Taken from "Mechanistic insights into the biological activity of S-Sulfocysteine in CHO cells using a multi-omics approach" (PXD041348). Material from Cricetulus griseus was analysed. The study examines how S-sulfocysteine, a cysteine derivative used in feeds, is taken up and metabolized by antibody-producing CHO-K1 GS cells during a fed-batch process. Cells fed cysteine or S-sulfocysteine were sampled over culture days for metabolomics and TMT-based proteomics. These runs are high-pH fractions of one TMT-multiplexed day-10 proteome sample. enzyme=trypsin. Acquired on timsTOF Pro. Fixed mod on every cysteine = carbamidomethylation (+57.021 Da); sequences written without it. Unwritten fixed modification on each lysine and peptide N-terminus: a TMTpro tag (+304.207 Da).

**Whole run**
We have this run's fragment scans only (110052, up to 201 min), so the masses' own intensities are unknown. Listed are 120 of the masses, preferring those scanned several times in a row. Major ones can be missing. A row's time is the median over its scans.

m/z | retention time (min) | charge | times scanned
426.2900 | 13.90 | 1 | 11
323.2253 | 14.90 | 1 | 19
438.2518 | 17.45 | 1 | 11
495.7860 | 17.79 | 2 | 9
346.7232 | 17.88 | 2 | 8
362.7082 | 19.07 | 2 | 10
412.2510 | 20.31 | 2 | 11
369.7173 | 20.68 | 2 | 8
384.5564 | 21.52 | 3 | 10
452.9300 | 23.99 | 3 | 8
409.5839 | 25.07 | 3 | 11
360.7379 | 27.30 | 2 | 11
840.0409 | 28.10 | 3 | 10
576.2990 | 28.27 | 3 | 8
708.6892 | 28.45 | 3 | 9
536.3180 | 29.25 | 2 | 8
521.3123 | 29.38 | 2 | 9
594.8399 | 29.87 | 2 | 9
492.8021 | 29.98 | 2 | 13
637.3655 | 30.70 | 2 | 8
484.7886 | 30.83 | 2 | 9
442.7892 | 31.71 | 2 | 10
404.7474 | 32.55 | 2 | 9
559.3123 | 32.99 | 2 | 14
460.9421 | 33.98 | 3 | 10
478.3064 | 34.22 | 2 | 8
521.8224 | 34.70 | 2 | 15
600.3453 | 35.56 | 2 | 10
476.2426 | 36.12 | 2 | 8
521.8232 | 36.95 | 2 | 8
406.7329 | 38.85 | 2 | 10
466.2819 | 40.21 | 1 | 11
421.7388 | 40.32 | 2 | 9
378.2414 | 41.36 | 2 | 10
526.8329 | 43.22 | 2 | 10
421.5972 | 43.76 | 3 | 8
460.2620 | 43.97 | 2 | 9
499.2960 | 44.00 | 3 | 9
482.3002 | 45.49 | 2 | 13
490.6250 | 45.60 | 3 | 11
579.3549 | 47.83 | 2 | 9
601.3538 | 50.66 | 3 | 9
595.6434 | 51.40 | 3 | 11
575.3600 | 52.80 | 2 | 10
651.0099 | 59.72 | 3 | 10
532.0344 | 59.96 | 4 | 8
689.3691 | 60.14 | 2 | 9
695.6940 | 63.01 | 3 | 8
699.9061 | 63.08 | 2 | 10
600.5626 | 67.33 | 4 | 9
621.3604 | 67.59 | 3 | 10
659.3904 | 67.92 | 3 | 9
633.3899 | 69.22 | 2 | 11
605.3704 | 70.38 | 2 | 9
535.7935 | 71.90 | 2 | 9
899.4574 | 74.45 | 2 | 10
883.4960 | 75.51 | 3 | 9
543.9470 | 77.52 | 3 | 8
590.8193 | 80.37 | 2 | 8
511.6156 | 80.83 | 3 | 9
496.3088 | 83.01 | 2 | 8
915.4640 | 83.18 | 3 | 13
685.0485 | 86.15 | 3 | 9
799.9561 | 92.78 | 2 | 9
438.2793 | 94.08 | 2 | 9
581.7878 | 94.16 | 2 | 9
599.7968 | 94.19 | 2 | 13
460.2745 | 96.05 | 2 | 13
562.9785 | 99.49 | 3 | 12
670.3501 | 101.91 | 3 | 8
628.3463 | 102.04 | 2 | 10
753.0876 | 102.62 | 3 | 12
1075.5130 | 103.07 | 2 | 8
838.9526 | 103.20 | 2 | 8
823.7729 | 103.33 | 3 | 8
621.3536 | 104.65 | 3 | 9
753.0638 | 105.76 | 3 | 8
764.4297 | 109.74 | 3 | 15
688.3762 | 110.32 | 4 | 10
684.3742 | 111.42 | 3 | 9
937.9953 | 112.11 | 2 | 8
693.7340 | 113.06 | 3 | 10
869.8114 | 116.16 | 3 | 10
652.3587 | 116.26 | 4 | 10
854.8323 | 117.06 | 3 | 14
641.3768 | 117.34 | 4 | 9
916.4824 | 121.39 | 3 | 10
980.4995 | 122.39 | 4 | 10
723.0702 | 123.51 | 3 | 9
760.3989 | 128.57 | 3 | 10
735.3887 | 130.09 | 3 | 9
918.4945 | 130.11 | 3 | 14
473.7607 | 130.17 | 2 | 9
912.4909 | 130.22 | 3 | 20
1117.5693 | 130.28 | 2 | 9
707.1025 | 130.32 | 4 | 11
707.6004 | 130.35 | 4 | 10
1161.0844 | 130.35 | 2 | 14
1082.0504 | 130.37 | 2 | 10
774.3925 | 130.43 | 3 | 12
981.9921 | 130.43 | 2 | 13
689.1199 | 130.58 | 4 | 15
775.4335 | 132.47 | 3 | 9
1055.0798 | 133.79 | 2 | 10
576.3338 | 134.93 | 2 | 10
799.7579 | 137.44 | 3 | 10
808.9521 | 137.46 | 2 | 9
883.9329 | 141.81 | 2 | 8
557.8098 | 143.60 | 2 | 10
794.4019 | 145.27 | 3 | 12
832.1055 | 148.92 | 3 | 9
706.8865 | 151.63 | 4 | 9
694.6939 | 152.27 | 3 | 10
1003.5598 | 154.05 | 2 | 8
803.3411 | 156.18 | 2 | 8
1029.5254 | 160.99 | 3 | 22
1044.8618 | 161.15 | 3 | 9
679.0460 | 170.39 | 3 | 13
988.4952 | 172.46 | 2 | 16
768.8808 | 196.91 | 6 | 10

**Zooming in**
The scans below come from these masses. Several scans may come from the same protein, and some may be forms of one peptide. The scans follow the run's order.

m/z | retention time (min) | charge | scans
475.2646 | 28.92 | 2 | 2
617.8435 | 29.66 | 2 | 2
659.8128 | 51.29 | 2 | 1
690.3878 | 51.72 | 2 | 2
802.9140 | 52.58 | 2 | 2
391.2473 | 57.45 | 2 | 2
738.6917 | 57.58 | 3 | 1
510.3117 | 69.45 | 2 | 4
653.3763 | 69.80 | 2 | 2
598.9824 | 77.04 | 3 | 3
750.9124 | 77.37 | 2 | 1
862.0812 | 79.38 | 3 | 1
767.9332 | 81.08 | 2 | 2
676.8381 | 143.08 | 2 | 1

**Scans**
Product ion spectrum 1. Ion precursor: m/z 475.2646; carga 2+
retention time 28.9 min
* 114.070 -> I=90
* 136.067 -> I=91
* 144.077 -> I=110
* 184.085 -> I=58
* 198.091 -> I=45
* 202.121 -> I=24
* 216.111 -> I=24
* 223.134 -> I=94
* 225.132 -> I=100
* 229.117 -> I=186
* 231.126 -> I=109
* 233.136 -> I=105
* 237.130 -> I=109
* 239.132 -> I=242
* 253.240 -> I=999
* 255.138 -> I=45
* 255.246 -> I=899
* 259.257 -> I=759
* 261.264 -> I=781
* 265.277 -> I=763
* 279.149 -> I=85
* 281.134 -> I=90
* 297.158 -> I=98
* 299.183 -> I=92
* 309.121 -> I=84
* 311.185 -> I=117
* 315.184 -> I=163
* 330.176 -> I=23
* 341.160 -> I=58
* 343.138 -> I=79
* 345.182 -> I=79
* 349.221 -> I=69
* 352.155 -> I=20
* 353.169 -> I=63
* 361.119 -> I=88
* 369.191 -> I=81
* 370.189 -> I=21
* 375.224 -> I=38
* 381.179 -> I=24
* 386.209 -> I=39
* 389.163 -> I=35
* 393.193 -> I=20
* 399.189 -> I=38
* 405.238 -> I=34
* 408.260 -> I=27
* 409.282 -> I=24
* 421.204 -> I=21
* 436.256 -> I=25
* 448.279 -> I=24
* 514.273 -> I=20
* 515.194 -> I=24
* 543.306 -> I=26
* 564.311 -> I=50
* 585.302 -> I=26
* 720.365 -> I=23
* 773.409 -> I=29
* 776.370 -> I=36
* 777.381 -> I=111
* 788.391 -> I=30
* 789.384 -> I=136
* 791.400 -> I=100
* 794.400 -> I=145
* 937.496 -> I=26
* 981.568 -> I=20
Peak labels: no ion series assigned
Best match: no confident match

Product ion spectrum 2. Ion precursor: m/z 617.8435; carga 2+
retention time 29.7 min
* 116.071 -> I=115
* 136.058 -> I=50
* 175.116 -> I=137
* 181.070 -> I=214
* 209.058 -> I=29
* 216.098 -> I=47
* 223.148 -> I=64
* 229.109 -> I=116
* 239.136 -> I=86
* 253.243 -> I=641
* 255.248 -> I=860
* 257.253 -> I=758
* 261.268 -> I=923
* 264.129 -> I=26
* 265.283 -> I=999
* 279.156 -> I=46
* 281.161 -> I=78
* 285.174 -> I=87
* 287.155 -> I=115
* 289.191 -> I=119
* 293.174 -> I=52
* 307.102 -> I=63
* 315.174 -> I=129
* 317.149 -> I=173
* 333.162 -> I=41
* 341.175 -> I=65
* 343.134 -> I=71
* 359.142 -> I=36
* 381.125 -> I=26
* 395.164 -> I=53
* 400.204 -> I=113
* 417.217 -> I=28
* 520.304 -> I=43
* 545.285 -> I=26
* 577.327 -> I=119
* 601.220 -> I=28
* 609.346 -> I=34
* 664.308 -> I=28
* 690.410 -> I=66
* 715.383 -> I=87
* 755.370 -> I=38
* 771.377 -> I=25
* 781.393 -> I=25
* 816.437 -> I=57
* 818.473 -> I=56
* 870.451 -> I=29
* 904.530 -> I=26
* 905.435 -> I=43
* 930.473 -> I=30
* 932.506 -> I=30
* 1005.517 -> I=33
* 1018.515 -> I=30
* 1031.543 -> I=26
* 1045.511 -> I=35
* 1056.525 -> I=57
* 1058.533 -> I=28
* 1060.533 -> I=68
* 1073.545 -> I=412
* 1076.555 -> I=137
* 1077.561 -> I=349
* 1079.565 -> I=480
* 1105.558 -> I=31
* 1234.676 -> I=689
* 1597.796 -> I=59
Peak labels:
175.116  y1
400.204  y7-NH3^2
417.217  y3
520.304  b2
545.285  y4
577.327  b3
690.410  b4
715.383  y6
816.437  y7
818.473  b5
932.506  b6
1234.676  precursor
Best match: NTGLQNQR - 85%
Source protein: Prolyl endopeptidase (Prep, A0A9J7FDP9)

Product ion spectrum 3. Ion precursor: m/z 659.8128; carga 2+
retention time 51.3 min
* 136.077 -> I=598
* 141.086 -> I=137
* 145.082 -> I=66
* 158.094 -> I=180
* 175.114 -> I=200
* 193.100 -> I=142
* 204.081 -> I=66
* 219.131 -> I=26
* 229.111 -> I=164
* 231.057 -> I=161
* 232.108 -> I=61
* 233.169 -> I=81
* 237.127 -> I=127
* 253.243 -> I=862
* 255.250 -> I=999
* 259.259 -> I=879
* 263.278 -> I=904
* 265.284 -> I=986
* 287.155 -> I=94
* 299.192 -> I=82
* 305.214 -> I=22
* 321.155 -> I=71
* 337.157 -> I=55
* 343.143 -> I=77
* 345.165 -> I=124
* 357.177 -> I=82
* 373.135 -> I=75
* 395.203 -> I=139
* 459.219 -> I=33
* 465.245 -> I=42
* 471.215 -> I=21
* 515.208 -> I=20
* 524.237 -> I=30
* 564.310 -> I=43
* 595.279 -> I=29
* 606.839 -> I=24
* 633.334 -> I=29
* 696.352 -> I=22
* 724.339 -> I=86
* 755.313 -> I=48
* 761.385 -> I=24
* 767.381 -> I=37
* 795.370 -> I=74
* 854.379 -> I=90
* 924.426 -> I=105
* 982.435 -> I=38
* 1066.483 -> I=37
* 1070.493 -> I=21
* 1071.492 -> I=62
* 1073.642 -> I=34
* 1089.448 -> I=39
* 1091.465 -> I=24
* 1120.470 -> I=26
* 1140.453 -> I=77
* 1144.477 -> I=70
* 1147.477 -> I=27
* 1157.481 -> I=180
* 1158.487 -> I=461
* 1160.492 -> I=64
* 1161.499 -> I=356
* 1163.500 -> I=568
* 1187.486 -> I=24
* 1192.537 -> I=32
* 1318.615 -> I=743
Peak labels:
136.077  imm. Y
158.094  y1-NH3
305.214  whole tag
321.155  y2-NH3
395.203  y3
465.245  b1
524.237  y4
564.310  b2
595.279  y5
696.352  a3
724.339  b3
755.313  y6
767.381  a4
795.370  b4
854.379  y7
924.426  b5
1318.615  precursor
Best match: CVCAEGYR - 90%
Source protein: protein disulfide-isomerase (Creld1, G3GX32)

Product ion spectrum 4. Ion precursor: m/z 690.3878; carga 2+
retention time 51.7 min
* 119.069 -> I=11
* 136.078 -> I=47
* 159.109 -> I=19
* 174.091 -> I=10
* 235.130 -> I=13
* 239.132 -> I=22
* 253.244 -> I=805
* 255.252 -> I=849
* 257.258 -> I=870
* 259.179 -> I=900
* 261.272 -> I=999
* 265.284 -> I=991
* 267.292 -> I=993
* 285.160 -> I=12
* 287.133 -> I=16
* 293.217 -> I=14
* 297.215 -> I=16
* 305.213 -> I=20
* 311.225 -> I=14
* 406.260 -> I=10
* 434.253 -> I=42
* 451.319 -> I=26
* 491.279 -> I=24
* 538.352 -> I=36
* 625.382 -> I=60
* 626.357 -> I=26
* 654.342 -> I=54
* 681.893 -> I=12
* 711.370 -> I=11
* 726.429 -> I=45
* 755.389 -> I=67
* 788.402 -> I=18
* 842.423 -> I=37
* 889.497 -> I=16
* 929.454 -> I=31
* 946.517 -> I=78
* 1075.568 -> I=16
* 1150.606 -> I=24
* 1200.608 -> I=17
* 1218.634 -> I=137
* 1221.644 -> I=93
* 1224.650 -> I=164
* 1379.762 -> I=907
Peak labels:
136.078  imm. Y
305.213  whole tag
406.260  a1
434.253  b1
451.319  y1
491.279  b2
538.352  y2
625.382  y3
654.342  b3
726.429  y4
755.389  b4
842.423  b5
889.497  y5
929.454  b6
946.517  y6
1379.762  precursor
Best match: EGYTSSK - 90%
Source protein: Prolyl endopeptidase (Prep, A0A9J7FDP9)

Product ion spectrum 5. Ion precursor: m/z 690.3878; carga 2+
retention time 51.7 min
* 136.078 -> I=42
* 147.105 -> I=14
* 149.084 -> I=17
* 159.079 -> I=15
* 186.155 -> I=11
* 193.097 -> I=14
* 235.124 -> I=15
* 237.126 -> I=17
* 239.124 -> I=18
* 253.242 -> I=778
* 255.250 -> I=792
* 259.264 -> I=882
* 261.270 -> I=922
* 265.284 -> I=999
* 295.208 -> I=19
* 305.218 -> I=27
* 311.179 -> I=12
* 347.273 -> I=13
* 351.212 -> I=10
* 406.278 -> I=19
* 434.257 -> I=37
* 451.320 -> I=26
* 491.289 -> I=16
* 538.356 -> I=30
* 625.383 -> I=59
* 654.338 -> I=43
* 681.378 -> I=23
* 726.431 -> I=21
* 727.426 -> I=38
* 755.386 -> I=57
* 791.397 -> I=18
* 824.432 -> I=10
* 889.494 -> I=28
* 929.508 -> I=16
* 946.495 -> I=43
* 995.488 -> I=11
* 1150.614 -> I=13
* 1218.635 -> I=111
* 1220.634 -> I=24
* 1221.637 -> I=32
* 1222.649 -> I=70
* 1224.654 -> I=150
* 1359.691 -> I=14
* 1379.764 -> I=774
The same precursor as scan 4 and at about the same time. Recurring here: that scan's b1, b3, b4, y1, y2, y3, y4 and y5.
Peak labels:
136.078  imm. Y
434.257  b1
451.320  y1
538.356  y2
625.383  y3
654.338  b3
681.378  precursor-H2O^2
726.431  y4
755.386  b4
889.494  y5
1379.764  precursor
Best match: EGYTSSK - 90%
Source protein: Prolyl endopeptidase (Prep, A0A9J7FDP9)

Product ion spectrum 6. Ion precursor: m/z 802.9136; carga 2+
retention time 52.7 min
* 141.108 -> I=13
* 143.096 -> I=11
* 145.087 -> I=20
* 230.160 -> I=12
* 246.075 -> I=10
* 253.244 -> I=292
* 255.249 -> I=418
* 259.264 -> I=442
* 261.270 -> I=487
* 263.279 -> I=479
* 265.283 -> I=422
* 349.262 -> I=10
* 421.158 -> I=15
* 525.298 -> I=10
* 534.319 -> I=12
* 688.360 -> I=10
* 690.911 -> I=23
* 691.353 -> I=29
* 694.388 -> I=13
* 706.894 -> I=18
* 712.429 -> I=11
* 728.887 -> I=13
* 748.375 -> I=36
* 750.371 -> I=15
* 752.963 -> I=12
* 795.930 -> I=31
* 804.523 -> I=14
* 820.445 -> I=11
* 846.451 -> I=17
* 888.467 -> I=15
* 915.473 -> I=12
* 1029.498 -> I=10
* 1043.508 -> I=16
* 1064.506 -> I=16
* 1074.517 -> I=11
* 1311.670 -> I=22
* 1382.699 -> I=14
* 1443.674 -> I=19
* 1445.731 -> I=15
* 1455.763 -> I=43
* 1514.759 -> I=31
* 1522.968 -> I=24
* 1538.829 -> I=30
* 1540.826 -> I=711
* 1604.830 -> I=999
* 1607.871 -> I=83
Peak labels:
534.319  a2
691.353  b3
694.388  y3-CH4SO
748.375  b4
1043.508  y6
1604.830  precursor
Best match: QEEGVCM[Oxidation]K - 90%
Source protein: protein disulfide-isomerase (Creld1, G3GX32)

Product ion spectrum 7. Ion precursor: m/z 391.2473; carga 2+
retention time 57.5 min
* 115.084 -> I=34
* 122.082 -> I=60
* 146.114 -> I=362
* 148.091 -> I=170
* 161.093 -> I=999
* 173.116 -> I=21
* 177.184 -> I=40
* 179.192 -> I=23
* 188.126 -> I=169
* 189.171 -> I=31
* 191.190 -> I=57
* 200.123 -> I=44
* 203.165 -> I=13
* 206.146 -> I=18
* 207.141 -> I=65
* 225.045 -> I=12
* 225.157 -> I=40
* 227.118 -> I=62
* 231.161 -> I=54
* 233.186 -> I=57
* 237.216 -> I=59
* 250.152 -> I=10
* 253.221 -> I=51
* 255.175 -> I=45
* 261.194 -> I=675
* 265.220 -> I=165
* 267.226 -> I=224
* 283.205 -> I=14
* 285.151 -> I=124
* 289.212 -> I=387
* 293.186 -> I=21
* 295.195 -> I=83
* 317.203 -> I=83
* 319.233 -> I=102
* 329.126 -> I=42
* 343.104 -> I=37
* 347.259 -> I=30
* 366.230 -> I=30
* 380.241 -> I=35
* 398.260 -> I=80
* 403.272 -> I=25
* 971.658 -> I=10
Peak labels: no ion series assigned
Best match: none found

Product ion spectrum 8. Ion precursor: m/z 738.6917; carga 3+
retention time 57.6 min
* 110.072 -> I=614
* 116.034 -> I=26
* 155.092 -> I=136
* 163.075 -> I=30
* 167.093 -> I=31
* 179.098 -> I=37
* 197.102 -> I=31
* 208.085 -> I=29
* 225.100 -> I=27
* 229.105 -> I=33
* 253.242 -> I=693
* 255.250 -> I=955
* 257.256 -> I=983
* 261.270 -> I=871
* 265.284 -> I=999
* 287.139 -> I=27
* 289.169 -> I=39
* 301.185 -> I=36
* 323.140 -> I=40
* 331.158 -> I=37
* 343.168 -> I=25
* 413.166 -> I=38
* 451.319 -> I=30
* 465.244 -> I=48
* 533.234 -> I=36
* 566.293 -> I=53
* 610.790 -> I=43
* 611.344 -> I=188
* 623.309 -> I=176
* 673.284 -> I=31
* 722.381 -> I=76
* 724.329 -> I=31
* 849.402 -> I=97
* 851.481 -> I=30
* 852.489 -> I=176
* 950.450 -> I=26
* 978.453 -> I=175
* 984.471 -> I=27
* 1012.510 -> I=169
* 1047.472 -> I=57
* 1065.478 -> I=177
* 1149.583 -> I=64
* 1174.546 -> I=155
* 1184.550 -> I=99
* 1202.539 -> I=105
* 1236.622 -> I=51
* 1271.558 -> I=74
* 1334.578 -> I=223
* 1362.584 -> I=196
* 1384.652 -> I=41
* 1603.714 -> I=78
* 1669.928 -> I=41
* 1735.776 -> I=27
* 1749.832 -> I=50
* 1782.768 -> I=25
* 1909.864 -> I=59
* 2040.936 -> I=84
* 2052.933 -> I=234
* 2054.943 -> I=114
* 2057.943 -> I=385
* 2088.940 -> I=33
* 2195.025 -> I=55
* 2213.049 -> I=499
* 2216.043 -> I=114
Peak labels:
110.072  imm. H
413.166  GPEE internal
451.319  y1
465.244  b1
566.293  b2
611.344  y2
623.309  b3
722.381  y3-NH3
849.402  b5
852.489  y4
950.450  a6
978.453  b6
1012.510  y5
1047.472  b7-H2O
1065.478  b7
1149.583  y6
1174.546  a8
1184.550  b8-H2O
1202.539  b8
1236.622  y7
1334.578  a9
1362.584  b9
1603.714  b11
1749.832  y12
Best match: CTGPEESHCLQCK - 99%
Source protein: protein disulfide-isomerase (Creld1, G3GX32)

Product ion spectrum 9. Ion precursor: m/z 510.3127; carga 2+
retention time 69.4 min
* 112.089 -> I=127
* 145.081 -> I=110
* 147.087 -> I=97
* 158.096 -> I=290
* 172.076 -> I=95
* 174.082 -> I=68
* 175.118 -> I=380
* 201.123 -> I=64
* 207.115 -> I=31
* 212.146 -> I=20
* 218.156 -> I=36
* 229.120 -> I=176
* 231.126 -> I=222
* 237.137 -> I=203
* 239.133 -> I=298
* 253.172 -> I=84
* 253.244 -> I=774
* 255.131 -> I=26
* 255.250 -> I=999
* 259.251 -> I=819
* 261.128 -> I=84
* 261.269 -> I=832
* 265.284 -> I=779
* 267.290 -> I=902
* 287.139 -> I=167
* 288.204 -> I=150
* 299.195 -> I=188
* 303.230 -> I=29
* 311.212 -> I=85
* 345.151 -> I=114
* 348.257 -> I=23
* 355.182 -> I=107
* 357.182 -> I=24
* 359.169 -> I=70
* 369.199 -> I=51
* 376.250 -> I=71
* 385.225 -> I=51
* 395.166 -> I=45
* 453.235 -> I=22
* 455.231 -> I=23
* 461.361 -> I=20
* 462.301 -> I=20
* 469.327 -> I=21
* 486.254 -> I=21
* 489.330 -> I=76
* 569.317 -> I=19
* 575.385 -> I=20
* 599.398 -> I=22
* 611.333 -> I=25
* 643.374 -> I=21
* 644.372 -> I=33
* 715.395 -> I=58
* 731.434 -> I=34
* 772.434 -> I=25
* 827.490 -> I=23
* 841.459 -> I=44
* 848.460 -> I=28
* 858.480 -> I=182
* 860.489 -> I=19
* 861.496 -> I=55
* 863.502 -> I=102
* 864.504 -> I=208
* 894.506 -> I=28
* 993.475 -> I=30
Peak labels: no ion series assigned
Best match: unknown

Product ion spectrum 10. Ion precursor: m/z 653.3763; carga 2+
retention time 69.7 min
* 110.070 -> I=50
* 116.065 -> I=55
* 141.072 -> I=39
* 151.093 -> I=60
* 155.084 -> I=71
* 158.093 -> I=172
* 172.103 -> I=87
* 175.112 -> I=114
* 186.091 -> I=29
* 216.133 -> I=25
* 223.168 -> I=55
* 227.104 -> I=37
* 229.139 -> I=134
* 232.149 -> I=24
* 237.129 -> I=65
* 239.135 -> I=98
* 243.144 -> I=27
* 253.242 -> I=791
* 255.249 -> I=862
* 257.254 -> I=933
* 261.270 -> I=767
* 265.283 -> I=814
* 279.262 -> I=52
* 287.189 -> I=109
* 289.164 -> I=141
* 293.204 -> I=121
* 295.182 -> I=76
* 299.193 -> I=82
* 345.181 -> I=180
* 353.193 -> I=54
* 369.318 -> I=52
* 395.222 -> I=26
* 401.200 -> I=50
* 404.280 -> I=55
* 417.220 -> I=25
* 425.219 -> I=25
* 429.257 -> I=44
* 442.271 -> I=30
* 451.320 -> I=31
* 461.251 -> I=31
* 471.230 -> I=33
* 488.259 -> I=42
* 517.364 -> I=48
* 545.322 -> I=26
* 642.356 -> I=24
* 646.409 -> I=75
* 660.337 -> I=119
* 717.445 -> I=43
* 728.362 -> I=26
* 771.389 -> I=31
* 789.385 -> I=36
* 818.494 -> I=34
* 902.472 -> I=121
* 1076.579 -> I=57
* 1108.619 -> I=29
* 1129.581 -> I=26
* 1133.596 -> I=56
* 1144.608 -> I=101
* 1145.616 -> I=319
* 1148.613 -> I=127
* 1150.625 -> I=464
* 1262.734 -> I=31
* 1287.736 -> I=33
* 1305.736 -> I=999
Peak labels:
158.093  y1-NH3
289.164  y3
404.280  b1
417.220  y5
471.230  y6-NH3
488.259  y6
517.364  b2
646.409  b3
660.337  y8
717.445  b4
771.389  y9-H2O
789.385  y9
818.494  b5
902.472  y10
1305.736  precursor
Best match: VLEATAGAGGR - 90%
Source protein: Peroxisomal N(1)-acetyl-spermine/spermidine oxidase (Paox, A0A9J7FTU9)

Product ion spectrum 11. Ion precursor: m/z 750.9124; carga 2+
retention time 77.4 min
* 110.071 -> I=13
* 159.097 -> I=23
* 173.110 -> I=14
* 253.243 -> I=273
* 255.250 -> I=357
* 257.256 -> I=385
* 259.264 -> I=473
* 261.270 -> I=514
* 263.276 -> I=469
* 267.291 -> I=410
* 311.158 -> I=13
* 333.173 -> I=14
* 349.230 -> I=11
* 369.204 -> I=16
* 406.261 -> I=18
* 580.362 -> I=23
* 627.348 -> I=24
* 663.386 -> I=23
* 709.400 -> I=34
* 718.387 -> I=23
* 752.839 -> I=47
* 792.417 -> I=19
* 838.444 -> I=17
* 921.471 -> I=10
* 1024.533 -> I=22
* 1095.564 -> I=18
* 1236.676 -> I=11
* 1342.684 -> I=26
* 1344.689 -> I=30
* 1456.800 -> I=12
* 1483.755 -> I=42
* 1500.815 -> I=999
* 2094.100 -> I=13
Peak labels:
406.261  b1
580.362  y2
663.386  b3
709.400  y3
792.417  b4
838.444  y4
921.471  b5
1024.533  y5
1095.564  y6
1500.815  precursor
Best match: TAWEEEK - 75%
Source protein: protein disulfide-isomerase (Creld1, G3GX32), if the peptide is right

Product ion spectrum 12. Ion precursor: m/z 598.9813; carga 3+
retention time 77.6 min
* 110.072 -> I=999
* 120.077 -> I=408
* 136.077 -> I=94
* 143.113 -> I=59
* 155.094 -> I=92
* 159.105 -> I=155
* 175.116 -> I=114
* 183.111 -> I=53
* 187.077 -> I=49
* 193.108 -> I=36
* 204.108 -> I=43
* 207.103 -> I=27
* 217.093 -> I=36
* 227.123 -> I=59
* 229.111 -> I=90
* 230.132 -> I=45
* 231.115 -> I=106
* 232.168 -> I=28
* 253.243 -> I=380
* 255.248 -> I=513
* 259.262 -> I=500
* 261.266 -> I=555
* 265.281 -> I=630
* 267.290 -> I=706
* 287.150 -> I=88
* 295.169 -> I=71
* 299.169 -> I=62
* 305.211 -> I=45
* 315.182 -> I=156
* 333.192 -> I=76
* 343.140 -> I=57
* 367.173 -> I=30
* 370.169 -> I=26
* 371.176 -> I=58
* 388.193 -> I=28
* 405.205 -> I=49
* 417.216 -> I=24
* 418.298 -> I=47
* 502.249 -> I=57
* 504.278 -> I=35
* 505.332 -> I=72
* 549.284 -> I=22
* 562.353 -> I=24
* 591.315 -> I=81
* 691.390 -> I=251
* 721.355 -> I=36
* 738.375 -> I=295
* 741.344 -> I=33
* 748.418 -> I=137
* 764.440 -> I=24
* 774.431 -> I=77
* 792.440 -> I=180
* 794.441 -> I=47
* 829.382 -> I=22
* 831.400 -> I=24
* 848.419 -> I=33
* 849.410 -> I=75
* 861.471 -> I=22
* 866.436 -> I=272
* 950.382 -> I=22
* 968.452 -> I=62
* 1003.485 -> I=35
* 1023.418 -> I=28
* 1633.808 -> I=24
Peak labels:
110.072  imm. H
175.116  y1
287.150  y5-H2O^2
305.211  whole tag
367.173  THQ internal
405.205  y3
418.298  b1
502.249  y8^2
504.278  y4
505.332  b2
591.315  y5
691.390  b4
721.355  y6-NH3
738.375  y6
764.440  a5
774.431  b5-H2O
792.440  b5
848.419  y7-H2O
849.410  y7-NH3
866.436  y7
1003.485  y8
Best match: ISADTHQFSVTER - 99%
Source protein: Endoplasmic reticulum-Golgi intermediate compartment protein (LOC113830653, A0A8C2LKU9)

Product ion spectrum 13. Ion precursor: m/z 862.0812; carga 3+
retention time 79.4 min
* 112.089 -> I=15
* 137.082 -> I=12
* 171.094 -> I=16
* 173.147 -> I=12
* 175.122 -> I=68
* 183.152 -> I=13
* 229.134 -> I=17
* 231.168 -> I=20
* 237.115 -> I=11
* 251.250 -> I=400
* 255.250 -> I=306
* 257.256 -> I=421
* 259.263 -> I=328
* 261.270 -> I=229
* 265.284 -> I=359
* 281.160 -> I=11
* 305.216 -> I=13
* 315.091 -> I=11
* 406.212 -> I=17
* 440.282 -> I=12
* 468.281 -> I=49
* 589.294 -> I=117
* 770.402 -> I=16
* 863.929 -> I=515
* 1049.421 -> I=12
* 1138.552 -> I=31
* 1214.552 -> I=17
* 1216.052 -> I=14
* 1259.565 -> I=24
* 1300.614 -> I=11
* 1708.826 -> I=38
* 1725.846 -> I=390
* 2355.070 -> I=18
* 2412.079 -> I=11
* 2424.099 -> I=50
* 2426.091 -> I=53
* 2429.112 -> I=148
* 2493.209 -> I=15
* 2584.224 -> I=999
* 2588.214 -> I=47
Peak labels:
305.216  whole tag
1138.552  y7-H2O
1300.614  b8
2584.224  precursor
Best match: CVCAEGYRQEEGVCMK - 60%
Source protein: protein disulfide-isomerase (Creld1, G3GX32), if the peptide is right

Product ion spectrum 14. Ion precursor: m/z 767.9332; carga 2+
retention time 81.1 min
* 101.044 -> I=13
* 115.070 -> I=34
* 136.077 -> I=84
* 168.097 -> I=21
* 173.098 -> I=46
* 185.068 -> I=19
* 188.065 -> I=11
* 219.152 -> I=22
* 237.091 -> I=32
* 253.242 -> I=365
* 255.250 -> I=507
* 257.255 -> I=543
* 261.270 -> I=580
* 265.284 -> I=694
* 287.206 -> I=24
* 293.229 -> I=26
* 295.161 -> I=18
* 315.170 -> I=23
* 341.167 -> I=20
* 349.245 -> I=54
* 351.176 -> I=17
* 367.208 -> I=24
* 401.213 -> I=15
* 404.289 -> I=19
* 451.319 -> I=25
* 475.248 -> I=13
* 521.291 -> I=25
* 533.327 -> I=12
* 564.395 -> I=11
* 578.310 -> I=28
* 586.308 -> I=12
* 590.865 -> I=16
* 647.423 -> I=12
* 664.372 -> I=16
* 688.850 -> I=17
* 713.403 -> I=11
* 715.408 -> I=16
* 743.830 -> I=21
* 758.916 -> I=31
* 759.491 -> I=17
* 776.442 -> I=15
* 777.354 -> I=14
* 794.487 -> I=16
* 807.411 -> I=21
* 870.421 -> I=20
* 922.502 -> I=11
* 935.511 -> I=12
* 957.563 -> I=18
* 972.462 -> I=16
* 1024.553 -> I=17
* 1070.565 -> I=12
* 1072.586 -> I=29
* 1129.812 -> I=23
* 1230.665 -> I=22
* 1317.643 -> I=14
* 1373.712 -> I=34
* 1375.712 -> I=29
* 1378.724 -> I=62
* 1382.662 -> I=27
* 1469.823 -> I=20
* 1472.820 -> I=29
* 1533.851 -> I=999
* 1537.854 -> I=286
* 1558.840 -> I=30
Peak labels:
136.077  imm. Y
451.319  y1
564.395  y2
578.310  b3
758.916  precursor-H2O^2
794.487  y4
870.421  b5
957.563  y5
1072.586  y6
Best match: SADYETLK - 90%
Source protein: All-trans-retinol 13,14-reductase (I79_012883, G3HPZ7)

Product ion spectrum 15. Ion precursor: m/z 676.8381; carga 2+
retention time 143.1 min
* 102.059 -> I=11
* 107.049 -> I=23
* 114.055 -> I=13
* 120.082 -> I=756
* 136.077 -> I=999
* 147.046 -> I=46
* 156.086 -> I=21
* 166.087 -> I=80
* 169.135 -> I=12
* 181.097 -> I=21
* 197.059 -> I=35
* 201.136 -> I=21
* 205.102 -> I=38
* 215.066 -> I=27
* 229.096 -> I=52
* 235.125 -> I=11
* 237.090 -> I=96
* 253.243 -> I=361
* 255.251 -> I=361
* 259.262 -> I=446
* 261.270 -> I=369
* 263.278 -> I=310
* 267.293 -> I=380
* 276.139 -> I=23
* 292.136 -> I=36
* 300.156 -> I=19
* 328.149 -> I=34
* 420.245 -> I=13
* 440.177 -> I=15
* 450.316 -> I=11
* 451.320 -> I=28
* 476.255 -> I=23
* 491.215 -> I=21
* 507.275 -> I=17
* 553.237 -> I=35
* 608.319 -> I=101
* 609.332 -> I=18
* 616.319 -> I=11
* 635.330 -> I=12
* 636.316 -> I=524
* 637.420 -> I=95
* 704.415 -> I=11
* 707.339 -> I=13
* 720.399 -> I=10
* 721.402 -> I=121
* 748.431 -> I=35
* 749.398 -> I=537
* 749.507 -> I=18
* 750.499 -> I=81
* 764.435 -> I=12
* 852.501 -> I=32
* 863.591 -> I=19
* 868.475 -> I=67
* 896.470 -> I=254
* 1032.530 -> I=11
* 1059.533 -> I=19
Peak labels:
120.082  imm. F
136.077  imm. Y
166.087  y1
420.245  b1
440.177  y3-NH3
507.275  b2
608.319  a3
636.316  b3
721.402  a4
749.398  b4
868.475  a5
896.470  b5
1059.533  b6
Best match: DSEIFYQF - 98%
Source protein: Prolyl endopeptidase (Prep, A0A9J7FDP9)

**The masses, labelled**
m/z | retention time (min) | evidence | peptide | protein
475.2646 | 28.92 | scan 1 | unlabelled | -
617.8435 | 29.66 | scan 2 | NTGLQNQR | Prep
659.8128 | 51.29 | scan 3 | CVCAEGYR | Creld1
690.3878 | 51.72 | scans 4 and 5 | EGYTSSK | Prep
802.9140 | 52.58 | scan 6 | QEEGVCM[Oxidation]K | Creld1
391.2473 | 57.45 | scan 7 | unlabelled | -
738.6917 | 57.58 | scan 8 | CTGPEESHCLQCK | Creld1
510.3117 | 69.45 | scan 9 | unlabelled | -
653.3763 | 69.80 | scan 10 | VLEATAGAGGR | Paox
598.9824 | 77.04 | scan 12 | ISADTHQFSVTER | Endoplasmic reticulum-Golgi intermediate compartment protein (A0A8C2LKU9)
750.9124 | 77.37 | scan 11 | TAWEEEK (uncertain) | Creld1, if the peptide is right
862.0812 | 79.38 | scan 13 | CVCAEGYRQEEGVCMK (uncertain) | Creld1, if the peptide is right
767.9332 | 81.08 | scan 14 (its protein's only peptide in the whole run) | SADYETLK | All-trans-retinol 13,14-reductase (G3HPZ7) (rests on one peptide)
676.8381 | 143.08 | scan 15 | DSEIFYQF | Prep

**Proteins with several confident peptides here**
- Scans 2, 4, 5 and 15: 3 peptides of Prolyl endopeptidase (Prep, A0A9J7FDP9). These scans cover residues 91-98, 391-398 and 569-575 of its 739 residues.
- Scans 3, 6 and 8: 3 peptides of protein disulfide-isomerase (Creld1, G3GX32). These scans cover residues 221-233 and 330-345 of its 420 residues. Scans 11 and 13 may belong here too.